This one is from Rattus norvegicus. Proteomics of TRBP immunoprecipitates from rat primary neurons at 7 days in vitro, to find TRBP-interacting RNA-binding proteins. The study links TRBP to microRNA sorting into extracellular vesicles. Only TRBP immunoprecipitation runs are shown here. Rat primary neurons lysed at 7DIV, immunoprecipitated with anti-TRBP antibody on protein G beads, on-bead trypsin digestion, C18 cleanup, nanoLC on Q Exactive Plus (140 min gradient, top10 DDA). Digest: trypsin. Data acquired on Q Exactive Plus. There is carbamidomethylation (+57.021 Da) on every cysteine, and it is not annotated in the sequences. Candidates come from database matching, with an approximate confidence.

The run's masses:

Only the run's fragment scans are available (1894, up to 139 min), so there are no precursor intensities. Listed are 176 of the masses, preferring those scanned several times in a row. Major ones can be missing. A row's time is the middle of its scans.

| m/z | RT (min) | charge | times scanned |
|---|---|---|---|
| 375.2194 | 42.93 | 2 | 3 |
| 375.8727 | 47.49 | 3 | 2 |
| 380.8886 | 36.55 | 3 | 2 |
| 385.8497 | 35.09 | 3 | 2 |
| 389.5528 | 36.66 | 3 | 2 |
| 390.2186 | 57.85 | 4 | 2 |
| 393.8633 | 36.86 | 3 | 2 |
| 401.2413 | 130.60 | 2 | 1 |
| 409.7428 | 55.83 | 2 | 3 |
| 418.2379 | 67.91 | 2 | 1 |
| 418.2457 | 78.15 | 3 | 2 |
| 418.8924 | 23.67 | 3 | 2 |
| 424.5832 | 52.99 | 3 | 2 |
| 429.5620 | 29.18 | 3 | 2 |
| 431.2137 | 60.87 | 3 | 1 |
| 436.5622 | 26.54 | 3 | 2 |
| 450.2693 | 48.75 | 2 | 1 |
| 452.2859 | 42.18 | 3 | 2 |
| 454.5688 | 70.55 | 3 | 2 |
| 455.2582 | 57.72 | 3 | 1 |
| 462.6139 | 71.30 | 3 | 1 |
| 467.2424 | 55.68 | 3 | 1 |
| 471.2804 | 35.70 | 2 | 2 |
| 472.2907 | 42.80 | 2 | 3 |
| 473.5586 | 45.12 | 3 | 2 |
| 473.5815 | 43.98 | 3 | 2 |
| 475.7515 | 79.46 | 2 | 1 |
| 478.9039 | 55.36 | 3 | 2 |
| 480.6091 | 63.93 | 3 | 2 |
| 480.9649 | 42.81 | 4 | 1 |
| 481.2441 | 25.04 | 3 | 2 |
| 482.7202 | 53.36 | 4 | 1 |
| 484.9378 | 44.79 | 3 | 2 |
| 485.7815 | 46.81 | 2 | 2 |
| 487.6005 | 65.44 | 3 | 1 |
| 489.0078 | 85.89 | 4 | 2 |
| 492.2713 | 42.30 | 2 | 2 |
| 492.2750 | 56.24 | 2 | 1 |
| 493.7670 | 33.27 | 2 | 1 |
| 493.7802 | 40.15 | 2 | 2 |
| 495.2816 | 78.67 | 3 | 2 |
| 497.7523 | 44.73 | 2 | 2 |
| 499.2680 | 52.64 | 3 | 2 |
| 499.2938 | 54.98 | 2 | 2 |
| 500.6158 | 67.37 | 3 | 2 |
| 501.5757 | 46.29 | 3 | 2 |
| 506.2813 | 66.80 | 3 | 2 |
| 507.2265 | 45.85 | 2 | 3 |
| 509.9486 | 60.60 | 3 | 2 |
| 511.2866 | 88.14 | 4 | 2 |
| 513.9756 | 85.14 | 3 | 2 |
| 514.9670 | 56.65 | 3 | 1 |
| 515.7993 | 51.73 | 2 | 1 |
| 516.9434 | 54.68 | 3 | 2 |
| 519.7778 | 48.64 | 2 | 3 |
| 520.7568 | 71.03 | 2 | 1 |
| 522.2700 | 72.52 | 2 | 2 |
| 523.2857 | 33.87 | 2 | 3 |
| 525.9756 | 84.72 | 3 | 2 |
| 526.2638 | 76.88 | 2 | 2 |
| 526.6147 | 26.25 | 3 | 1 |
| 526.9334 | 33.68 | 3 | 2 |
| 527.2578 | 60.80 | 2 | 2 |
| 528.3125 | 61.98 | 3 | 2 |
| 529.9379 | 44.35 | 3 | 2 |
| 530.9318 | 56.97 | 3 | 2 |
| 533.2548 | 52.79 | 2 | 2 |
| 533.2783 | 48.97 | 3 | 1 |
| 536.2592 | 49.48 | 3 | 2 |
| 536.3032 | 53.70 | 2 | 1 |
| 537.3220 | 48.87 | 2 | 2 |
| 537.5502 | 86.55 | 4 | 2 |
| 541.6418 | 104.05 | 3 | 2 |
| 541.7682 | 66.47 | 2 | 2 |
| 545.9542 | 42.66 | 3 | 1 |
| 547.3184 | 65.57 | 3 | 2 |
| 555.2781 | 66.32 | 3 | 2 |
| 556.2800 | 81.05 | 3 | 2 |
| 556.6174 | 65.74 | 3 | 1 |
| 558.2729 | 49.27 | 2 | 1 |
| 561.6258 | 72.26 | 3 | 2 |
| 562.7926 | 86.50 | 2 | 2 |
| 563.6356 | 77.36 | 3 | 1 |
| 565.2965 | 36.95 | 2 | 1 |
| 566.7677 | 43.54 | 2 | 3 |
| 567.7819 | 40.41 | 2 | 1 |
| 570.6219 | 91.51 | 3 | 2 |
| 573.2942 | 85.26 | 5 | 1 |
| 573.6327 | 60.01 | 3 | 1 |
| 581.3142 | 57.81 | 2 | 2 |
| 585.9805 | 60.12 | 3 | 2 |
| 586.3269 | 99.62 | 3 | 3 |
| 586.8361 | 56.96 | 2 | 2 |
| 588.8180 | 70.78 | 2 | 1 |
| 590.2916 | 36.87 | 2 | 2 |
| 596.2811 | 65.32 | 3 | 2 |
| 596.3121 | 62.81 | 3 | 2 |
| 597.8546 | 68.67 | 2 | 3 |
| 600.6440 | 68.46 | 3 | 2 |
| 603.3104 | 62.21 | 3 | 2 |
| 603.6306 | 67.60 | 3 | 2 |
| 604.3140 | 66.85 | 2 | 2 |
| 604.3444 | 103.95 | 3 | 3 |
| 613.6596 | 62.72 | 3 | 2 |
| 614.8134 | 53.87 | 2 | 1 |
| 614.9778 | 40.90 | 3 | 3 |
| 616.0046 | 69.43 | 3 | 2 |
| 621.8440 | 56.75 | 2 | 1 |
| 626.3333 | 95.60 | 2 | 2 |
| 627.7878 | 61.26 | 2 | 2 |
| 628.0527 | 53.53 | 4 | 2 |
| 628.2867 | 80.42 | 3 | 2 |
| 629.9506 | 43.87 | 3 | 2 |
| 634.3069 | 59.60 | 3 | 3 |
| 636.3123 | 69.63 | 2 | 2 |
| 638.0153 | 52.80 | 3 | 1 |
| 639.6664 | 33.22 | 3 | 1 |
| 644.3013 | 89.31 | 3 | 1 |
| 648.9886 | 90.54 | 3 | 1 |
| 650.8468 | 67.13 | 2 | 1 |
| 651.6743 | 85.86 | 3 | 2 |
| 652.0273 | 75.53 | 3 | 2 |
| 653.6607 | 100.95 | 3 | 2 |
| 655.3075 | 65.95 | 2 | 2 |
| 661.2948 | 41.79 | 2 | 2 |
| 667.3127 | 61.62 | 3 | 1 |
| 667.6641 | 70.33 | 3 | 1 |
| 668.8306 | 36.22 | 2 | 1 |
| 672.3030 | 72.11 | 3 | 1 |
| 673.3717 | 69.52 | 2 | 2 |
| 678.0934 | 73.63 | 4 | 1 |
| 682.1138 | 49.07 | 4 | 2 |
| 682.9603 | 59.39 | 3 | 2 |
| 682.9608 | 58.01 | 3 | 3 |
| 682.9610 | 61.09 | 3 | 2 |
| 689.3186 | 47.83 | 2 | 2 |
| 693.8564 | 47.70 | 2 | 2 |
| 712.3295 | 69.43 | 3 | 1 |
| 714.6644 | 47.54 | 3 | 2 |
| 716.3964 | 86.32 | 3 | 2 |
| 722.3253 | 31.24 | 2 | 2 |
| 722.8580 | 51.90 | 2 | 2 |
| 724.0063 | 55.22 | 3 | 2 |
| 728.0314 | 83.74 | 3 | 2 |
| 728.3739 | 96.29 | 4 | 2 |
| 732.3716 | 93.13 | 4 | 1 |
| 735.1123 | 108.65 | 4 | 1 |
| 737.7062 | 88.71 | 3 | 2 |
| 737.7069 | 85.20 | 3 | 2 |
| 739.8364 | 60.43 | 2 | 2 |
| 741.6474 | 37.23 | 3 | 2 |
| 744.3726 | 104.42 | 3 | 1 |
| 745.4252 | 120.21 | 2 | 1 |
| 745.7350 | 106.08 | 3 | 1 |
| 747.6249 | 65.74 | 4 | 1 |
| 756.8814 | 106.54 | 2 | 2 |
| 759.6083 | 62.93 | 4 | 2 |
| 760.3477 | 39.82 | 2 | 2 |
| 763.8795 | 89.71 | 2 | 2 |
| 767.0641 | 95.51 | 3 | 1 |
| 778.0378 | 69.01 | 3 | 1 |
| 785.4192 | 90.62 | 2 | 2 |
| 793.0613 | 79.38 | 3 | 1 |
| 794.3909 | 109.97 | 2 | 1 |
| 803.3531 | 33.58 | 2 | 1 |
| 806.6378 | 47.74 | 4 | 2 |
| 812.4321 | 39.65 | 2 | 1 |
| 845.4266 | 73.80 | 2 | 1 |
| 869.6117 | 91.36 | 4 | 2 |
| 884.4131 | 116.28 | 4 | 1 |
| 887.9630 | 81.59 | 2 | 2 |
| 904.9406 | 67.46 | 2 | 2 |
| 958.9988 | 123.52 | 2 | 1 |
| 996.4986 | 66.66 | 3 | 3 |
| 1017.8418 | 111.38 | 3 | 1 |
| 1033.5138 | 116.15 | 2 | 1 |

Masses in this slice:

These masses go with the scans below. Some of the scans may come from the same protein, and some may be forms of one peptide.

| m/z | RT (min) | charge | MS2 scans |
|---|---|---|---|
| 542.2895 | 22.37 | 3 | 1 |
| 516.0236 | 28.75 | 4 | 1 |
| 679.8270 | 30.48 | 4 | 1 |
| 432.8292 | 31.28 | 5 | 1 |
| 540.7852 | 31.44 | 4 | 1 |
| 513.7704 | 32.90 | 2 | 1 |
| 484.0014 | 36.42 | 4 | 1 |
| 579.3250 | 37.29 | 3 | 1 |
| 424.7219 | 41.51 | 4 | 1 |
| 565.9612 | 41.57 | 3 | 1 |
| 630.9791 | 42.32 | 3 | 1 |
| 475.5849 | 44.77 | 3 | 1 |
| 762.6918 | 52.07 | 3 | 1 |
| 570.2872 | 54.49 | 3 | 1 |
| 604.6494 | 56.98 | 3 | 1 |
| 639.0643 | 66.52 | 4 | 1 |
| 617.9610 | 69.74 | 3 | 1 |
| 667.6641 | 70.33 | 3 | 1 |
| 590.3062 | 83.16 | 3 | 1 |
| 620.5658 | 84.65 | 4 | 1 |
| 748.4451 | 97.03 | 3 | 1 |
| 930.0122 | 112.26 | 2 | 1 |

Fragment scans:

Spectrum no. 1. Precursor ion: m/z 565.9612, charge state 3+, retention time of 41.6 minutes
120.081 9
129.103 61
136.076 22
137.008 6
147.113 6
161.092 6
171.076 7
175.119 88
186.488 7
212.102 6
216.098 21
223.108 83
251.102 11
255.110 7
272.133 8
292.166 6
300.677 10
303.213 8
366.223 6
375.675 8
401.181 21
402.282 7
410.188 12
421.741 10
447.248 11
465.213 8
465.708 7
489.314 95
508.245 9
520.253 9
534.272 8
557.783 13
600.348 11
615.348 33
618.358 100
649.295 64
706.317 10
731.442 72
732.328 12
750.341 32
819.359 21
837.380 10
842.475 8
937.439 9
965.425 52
Peak labels: y1 +R 175.12, y2 +K 303.21, y3 +V 402.28, y4 +S 489.31, y5 +E 618.36, y6 +L 731.44, y6^2 366.22, b2 +DR 272.13, b4 +TF 520.25, b5 +E 649.30, b6 +T 750.34, b6^2 375.68, b7 +S 837.38, b8 +Q 965.43, y5-18 600.35, y5-18^2 300.68, y7-17 842.48, y7-17^2 421.74, b2-17 255.11, b6-18 732.33, b7-18 819.36, b7-18^2 410.19, a8 937.44, internal-SQ 216.10, imm(F) 120.08
Candidate: DRTFETSQLESVKR
P(correct): 0.99

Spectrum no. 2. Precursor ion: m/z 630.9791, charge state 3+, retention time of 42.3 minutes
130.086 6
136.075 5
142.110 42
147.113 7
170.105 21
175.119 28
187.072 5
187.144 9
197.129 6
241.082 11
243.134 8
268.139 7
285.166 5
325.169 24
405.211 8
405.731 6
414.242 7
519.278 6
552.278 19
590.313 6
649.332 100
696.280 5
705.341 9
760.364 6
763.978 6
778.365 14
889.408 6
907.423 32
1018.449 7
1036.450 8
Peak labels: y1 +R 175.12, y3 +TE 405.21, y4 +F 552.28, y5 +P 649.33, y5^2 325.17, y6 +E 778.37, y7 +E 907.42, y8 +E 1036.45, b2 +QR 285.17, y6-18 760.36, y7-18 889.41, y8-18 1018.45, b2-17 268.14, internal-EL 243.13
Candidate: QRKAEELEEEPFTER
P(correct): 0.99

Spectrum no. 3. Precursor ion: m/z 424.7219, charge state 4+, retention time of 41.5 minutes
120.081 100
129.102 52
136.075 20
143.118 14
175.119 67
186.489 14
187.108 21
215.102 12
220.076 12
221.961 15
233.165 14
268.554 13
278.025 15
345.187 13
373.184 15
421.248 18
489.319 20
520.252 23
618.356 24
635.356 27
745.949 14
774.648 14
The same neutral mass as scan 1, in a different charge state and at about the same time. Shared peaks include scan 1's b4, y1, y4 and y5.
Peak labels: y1 +R 175.12, y4 +SVK 489.32, y5 +E 618.36, b3 +DRT 373.18, b4 +F 520.25, y7-18^2 421.25, a3 345.19, internal-SV 187.11, imm(F) 120.08
Candidate: DRTFETSQLESVKR
P(correct): 0.90

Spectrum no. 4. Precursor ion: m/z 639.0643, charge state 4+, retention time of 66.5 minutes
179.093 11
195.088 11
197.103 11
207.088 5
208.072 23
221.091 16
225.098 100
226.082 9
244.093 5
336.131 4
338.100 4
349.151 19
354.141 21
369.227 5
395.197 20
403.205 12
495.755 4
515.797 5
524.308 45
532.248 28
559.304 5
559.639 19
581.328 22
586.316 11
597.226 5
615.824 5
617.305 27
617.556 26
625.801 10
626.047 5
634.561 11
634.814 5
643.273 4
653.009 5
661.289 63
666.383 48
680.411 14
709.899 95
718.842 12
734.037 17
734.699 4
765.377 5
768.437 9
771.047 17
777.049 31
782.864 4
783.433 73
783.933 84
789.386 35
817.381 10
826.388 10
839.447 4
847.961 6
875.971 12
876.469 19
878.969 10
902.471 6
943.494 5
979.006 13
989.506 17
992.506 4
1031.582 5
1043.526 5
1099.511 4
Peak labels: y3 +NNR 403.21, y4 +E 532.25, y5 +E 661.29, y6 +K 789.39, y6^2 395.20, y7 +L 902.47, y8 +S 989.51, y10^2 +IQ 615.82, y15^2 878.97, y15^3 586.32, y16^2 +E 943.49, y17^2 +A 979.01, y17^3 653.01, y18^2 +E 1043.53, y19^3 +N 734.04, y20^3 +E 777.05, y21^4 +H 617.31, b2 +SH 225.10, b3 +E 354.14, b5 +NE 597.23, b13^2 718.84, b14^2 +Q 782.86, b15^2 +S 826.39, b2-18 207.09, b3-18 336.13, b4-17^2 226.08, b15-18^2 817.38, a2 197.10, precursor-18^4 634.56, internal-EN 244.09, y21^4 iso1 617.56, precursor-18^4 iso1 634.81
Candidate: SHENEAEALRGEIQSLKEENNR
P(correct): 0.99

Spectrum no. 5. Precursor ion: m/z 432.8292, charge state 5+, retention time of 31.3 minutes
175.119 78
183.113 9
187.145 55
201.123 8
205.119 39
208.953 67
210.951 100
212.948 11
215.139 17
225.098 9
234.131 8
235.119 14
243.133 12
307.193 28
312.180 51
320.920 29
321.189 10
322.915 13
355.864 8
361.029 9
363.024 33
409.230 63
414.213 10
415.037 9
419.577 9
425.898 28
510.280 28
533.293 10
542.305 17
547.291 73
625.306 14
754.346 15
Peak labels: y1 +R 175.12, y2 +H 312.18, y3 +P 409.23, y3^2 205.12, y4 +T 510.28, y5 +D 625.31, y6 +E 754.35, b4 414.21, b5 +K 542.31, b6^2 +V 321.19, b10^2 547.29, internal-VT-18 183.11, internal-TL-28 187.15, internal-VT 201.12, internal-TL 215.14, internal-SH 225.10, internal-PH 235.12, internal-LE 243.13
Candidate: ARGEKVEVSHVTLEDTPHR
P(correct): 0.99

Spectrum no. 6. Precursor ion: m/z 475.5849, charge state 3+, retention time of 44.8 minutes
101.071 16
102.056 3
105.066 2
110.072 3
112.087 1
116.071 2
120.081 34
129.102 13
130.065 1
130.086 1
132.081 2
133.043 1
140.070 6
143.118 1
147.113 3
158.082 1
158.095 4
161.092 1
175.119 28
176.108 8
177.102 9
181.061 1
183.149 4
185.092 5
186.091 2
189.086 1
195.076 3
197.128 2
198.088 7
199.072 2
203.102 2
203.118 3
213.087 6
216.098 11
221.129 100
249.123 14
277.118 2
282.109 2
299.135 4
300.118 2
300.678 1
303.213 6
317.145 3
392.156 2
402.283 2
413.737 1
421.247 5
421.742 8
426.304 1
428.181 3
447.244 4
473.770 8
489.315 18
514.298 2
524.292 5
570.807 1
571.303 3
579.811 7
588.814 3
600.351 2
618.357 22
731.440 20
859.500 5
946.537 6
Compared with scan 3, this peptide measures about 271.13 Da lighter. Recurring here: that scan's y1, y4 and y5. Moved by the same mass: scan 3's b4 to 249.12 (b2 here).
Peak labels: y1 +R 175.12, y2 +K 303.21, y3 +V 402.28, y4 +S 489.32, y5 +E 618.36, y6 +L 731.44, y7 +Q 859.50, y8 +S 946.54, y8^2 473.77, y9^2 +T 524.29, y10^2 +E 588.81, b2 +TF 249.12, y5-18 600.35, y5-18^2 300.68, y7-18^2 421.25, y7-17^2 421.74, y10-18^2 579.81, a2 221.13, internal-TS-28 161.09, internal-TS 189.09, internal-SQ-18 198.09, internal-SQ 216.10, internal-FE 277.12, internal-TSQ-18 299.14, internal-TSQ 317.15, imm(Q) 101.07, imm(E) 102.06, imm(R-17) 112.09, imm(F) 120.08
Candidate: TFETSQLESVKR
P(correct): 0.99

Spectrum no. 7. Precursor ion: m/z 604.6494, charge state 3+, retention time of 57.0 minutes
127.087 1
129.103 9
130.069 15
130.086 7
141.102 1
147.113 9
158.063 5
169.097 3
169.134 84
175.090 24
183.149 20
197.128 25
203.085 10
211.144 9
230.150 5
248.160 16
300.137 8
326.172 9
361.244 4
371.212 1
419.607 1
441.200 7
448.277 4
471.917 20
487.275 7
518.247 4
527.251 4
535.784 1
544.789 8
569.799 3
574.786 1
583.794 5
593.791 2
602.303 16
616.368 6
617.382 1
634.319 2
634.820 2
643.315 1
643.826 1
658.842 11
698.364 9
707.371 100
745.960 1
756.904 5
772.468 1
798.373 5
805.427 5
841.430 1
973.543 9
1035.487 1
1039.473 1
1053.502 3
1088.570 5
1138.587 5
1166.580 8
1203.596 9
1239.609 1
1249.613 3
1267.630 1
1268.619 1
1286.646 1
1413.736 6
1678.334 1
Peak labels: y1 +K 147.11, y2 +T 248.16, y3 +L 361.24, y4 +S 448.28, y6 +PA 616.37, y7 +R 772.47, y9 +SN 973.54, y9^2 487.28, y10 +D 1088.57, y10^2 544.79, y11 +D 1203.60, y11^2 602.30, y12^2 +L 658.84, y13 +P 1413.74, y13^2 707.37, y14^2 +V 756.90, y15^2 +P 805.43, b2 +MA 203.09, b3 +P 300.14, y1-18 129.10, y1-17 130.09, y2-18 230.15, y10-18^2 535.78, y11-17^2 593.79, y13-18^2 698.36, a2 175.09, internal-AP-28 141.10, internal-AP 169.10, internal-PV-28 169.13, internal-PL-28 183.15, internal-PV 197.13, internal-PL 211.14, internal-PLD 326.17, internal-PLDD 441.20
Candidate: MAPVPLDDSNRPASLTK
P(correct): 0.99

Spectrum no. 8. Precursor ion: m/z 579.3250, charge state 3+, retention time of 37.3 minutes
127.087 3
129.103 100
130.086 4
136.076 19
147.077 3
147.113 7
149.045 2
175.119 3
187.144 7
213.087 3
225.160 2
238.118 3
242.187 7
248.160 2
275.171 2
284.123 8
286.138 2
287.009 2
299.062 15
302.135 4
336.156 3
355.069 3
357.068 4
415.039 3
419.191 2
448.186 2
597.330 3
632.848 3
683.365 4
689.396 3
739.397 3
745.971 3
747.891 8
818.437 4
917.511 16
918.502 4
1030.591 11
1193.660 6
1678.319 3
Peak labels: y1 +K 147.11, y2 +T 248.16, y6 689.40, y7 +E 818.44, y8 +V 917.51, y9 +I 1030.59, y10 +Y 1193.66, y10^2 597.33, y11^2 +A 632.85, y12^2 +T 683.37, y13^2 +E 747.89, b2 +LK 242.19, y1-18 129.10, y1-17 130.09, b2-17 225.16, internal-ETA-18 284.12, internal-PST 286.14, internal-ETA 302.14, internal-TAY 336.16, imm(Y) 136.08
Candidate: LKETAYIVERPSTTK
P(correct): 0.99

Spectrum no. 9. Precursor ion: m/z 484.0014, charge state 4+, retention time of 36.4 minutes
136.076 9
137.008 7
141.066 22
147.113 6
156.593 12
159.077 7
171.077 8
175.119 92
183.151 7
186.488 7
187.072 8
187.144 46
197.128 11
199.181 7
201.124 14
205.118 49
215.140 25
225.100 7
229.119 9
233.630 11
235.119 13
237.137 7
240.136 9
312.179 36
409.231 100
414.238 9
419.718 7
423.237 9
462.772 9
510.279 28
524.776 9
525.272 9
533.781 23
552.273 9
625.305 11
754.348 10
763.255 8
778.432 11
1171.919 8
Against scan 5, the neutral mass is about 227.13 Da lighter. Recurring here: scan 5's y1, y2, y3, y3^2, y4, y5 and y6.
Peak labels: y1 +R 175.12, y2 +H 312.18, y2^2 156.59, y3 +P 409.23, y3^2 205.12, y4 +T 510.28, y5 +D 625.31, y6 +E 754.35, b2 +GE 187.07, b4 +KV 414.24, b10^2 533.78, b5-18 525.27, b10-18^2 524.78, a2 159.08, internal-TL-28 187.14, internal-TL-18 197.13, internal-VT 201.12, internal-TL 215.14, internal-SH 225.10, internal-VE 229.12, internal-PH 235.12, internal-HV 237.14, internal-VSHV 423.24
Candidate: GEKVEVSHVTLEDTPHR
P(correct): 0.99

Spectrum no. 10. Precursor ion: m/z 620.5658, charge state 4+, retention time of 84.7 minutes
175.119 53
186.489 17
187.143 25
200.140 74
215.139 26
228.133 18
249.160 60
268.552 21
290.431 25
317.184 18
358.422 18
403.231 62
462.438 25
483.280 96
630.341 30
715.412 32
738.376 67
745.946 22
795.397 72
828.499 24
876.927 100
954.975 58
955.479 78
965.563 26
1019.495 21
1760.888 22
Peak labels: y1 +R 175.12, y3 +VE 403.23, y10^2 630.34, y12^2 +SE 738.38, y13^2 +N 795.40, y14^2 +Y 876.93, y16^2 +GV 954.98, y17^2 +E 1019.50, b2 +LT 215.14, a2 187.14, internal-NL-28 200.14, internal-NL 228.13, y16^2 iso1 955.48
Candidate: LTNLEGVYNSETEKLRNDVER
P(correct): 0.90

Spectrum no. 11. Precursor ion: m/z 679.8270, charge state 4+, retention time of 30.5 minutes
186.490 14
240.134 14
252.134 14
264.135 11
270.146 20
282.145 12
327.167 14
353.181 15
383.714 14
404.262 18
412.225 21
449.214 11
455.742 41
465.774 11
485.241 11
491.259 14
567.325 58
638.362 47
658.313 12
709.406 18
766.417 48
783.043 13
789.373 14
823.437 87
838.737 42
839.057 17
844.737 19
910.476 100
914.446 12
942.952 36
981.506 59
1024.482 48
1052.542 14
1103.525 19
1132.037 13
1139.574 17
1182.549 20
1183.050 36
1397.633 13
Peak labels: y3 +TKR 404.26, y4 +Y 567.33, y5 +A 638.36, y6 +A 709.41, y7 +G 766.42, y7^2 383.71, y8 +G 823.44, y8^2 412.23, y9 +S 910.48, y9^2 455.74, y10 +A 981.51, y10^2 491.26, y11 +A 1052.54, y12 +S 1139.57, y18^2 914.45, y19^2 +G 942.95, y20^2 +Y 1024.48, y22^2 +SA 1103.53, y23^2 +G 1132.04, y24^2 +T 1182.55, y26^3 +PA 844.74, b3 +SPP 282.15, b4 +A 353.18, b16^2 789.37, b3-18 264.14, internal-PAT-18 252.13, internal-PAT 270.15, internal-PATG 327.17, y24^2 iso1 1183.05
Candidate: SPPATGSAYGSSQKEESAASGGAAYTKR
P(correct): 0.99

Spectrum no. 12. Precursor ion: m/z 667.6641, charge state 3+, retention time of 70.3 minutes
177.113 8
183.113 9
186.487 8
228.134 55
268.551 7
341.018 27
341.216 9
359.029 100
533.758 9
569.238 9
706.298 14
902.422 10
Peak labels: y4 569.24, y5 +H 706.30, y7 +PV 902.42, b2 +IN 228.13, b3 +I 341.22
Candidate: INILGEKDDTPVHFCDK
P(correct): 0.90

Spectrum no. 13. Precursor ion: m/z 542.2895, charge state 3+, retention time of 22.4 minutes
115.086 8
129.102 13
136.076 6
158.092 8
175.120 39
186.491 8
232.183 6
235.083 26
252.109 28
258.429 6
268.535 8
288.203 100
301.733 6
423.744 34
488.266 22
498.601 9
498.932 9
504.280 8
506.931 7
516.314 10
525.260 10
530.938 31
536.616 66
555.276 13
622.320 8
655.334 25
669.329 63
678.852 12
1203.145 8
Peak labels: y1 +R 175.12, y2 +L 288.20, y4 +VE 516.31, y7^2 +SSR 423.74, y8^2 +E 488.27, b2 +NH 252.11, b9^2 555.28, b11^2 +VE 669.33, y1-17 158.09, y10-17^2 622.32, b2-17 235.08, precursor-17^3 536.62
Candidate: NHLREESSRVELR
P(correct): 0.99

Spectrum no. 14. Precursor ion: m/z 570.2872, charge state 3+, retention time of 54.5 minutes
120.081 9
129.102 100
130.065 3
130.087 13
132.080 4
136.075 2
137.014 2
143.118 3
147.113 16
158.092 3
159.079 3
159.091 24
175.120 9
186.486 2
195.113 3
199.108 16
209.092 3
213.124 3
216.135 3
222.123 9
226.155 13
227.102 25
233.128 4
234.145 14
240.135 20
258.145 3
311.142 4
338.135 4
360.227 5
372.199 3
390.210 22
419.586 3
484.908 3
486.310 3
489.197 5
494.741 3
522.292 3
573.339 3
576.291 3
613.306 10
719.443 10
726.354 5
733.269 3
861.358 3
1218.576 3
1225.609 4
Peak labels: y1 +K 147.11, y2 +S 234.15, y6 719.44, y6^2 360.23, y10 1225.61, y10^2 613.31, y12^2 +PE 726.35, b2 +KE 258.15, b7 861.36, y1-18 129.10, y1-17 130.09, y2-18 216.14, b2-18 240.14, internal-PKFI 486.31, internal-PEFD 489.20, internal-PKFIS 573.34, internal-PEFDDE 733.27, imm(F) 120.08
Candidate: KEPEFDDEPKFISK
P(correct): 0.90

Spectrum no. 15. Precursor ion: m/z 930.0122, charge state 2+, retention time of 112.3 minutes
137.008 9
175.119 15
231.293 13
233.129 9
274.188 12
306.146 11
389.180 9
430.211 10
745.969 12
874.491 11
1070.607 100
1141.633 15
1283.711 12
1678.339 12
Peak labels: y1 +R 175.12, y8 874.49, y10 +PV 1070.61, y11 +A 1141.63, y13 +AA 1283.71, internal-SFA 306.15
Candidate: ILDSFAAAPVPMSTAVLR
P(correct): 0.90

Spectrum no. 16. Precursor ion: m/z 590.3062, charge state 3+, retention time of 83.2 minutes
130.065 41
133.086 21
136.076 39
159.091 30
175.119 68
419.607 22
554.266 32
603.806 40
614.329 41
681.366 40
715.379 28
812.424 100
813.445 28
Peak labels: y1 +R 175.12, y4 +YIY 614.33, y5 +T 715.38, y6 +P 812.42, b7 681.37, imm(Y) 136.08
Candidate: DIRPGAAFEPTYIYR
P(correct): 0.90

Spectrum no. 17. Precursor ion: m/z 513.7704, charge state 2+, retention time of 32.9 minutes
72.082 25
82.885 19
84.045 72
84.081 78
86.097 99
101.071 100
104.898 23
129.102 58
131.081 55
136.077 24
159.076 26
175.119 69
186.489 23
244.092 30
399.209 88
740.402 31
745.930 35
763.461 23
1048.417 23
Peak labels: y1 +R 175.12, y3 +SH 399.21, y6 +DLL 740.40, b2 +SA 159.08, a2 131.08, internal-QD 244.09, imm(Q-17) 84.05, imm(L/I) 86.10, imm(Q) 101.07
Candidate: SAQDLLSHR
P(correct): 0.95

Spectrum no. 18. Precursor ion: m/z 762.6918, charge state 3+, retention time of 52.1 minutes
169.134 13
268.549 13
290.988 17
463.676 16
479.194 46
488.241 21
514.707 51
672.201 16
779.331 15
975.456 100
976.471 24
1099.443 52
Peak labels: y7 779.33, y9 +PV 975.46, y9^2 488.24, b9^2 479.19, b10^2 +A 514.71, b11 +A 1099.44
Candidate: EAEHSTACAAAIVPVGETSEEK
P(correct): 0.60

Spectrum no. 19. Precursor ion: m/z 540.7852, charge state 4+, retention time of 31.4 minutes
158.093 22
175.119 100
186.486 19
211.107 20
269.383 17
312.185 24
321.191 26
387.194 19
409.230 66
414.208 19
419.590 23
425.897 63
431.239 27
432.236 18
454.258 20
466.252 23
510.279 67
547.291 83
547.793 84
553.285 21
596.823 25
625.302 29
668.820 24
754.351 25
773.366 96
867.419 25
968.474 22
Same neutral mass as scan 5, at another charge and at about the same time. Recurring here: scan 5's b4, b6^2, b10^2, y1, y3, y4, y5 and y6.
Peak labels: y1 +R 175.12, y3 +PH 409.23, y4 +T 510.28, y5 +D 625.30, y6 +E 754.35, y7 +L 867.42, y8 +T 968.47, b4 414.21, b6^2 +KV 321.19, b10^2 547.29, b11^2 +V 596.82, y1-17 158.09, b6-18^2 312.19, b10^2 iso1 547.79
Candidate: ARGEKVEVSHVTLEDTPHR
P(correct): 0.99

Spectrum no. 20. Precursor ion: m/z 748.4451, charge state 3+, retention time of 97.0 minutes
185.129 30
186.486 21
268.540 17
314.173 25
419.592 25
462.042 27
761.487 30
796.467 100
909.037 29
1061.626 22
Peak labels: y7 796.47, y9 +HK 1061.63, y16^2 909.04, b2 +IA 185.13, b3 +E 314.17
Candidate: IAELLETVTLVHKPVSLQPR
P(correct): 0.90

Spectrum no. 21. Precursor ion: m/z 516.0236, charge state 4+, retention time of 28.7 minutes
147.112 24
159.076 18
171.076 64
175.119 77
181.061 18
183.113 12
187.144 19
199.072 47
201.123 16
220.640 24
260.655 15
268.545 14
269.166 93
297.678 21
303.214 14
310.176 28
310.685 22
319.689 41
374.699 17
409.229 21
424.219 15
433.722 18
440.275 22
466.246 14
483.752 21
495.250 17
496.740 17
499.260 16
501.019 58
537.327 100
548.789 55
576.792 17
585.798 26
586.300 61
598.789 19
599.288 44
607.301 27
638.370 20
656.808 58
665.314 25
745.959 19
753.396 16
Relative to scan 9, the neutral mass is about 128.09 Da heavier. Moved by the same mass, divided by the ion's charge: scan 9's y1 to 303.21 (y2 here), y2 to 440.28 (y3 here), y2^2 to 220.64 (y3^2 here), y3 to 537.33 (y4 here), y3^2 to 269.17 (y4^2 here).
Peak labels: y1 +K 147.11, y2 +R 303.21, y3 +H 440.28, y3^2 220.64, y4 +P 537.33, y4^2 269.17, y5 +T 638.37, y5^2 319.69, y6 +D 753.40, y9^2 +TLE 548.79, b8^2 433.72, y4-17^2 260.66, y5-18^2 310.69, a2 159.08
Candidate: GEKVEVSHVTLEDTPHRK
P(correct): 0.90

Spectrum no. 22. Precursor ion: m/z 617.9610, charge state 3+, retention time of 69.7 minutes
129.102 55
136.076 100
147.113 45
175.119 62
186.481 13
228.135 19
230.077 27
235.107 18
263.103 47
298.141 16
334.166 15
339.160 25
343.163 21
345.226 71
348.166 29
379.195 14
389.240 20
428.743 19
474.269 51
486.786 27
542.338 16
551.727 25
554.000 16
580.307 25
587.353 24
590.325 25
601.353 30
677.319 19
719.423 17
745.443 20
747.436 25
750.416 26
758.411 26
Peak labels: y1 +R 175.12, y3 +GL 345.23, y4 +E 474.27, y5 +L 587.35, y6 +Y 750.42, b6^2 348.17, b9^2 +YED 551.73, b6-18 677.32, b6-18^2 339.16, imm(Y) 136.08
Candidate: HRDQGTYEDYLEGLR
P(correct): 0.90

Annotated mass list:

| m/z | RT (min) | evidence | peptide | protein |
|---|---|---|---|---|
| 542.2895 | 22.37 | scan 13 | NHLREESSRVELR | Zc3h13 |
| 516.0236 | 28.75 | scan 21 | GEKVEVSHVTLEDTPHRK | Zc3h13 |
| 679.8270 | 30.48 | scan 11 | SPPATGSAYGSSQKEESAASGGAAYTKR | Thrap3 |
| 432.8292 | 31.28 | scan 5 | ARGEKVEVSHVTLEDTPHR | Zc3h13 |
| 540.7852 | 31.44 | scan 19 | ARGEKVEVSHVTLEDTPHR | Zc3h13 |
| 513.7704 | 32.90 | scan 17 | SAQDLLSHR | Zc3h13 |
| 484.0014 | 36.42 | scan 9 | GEKVEVSHVTLEDTPHR | Zc3h13 |
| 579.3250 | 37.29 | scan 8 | LKETAYIVERPSTTK | Bclaf1 |
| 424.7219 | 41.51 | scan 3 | DRTFETSQLESVKR | Zc3h13 |
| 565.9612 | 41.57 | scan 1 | DRTFETSQLESVKR | Zc3h13 |
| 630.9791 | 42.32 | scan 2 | QRKAEELEEEPFTER | Thrap3 |
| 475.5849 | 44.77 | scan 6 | TFETSQLESVKR | Zc3h13 |
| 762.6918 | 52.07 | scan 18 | EAEHSTACAAAIVPVGETSEEK (uncertain) | Son, if the peptide is right |
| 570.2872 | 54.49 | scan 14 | KEPEFDDEPKFISK | Thrap3 |
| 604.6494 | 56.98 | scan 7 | MAPVPLDDSNRPASLTK | Bclaf1 |
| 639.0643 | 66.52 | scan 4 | SHENEAEALRGEIQSLKEENNR | Myo5a |
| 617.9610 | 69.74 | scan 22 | HRDQGTYEDYLEGLR | a variant or close relative of Myl6 |
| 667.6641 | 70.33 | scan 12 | INILGEKDDTPVHFCDK | Cbll1 |
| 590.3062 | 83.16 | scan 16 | DIRPGAAFEPTYIYR | Usp10 |
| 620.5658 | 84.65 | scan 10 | LTNLEGVYNSETEKLRNDVER | Myo5a |
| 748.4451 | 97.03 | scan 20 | IAELLETVTLVHKPVSLQPR | Usp10 |
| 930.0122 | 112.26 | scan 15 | ILDSFAAAPVPMSTAVLR | Son |

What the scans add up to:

- Scans 1, 3, 5, 6, 9, 13, 17, 19 and 21: 7 peptides of Zinc finger CCCH type containing 13 (Zc3h13, E9PSN4). These scans cover residues 589-601, 1007-1015, 1226-1245 and 1435-1448 of its 1728 residues.
- Scans 2, 11 and 14: 3 peptides of Thyroid hormone receptor-associated protein 3 (Thrap3, Q5M7V8). These scans cover residues 320-347, 439-452 and 479-493 of its 951 residues.
- Scans 4 and 10: 2 peptides of Unconventional myosin-Va (Myo5a, Q9QYF3). These scans cover residues 950-970 and 1332-1353 of its 1828 residues.
- Scans 7 and 8: 2 peptides of Mitochondrial fission regulator 2 (Bclaf1, A0A0G2K1G0). These scans cover residues 466-480 and 556-572 of its 926 residues.
- Scans 16 and 20: 2 peptides of Ubiquitin carboxyl-terminal hydrolase 10 (Usp10, Q3KR59). These scans cover residues 392-411 and 488-502 of its 794 residues.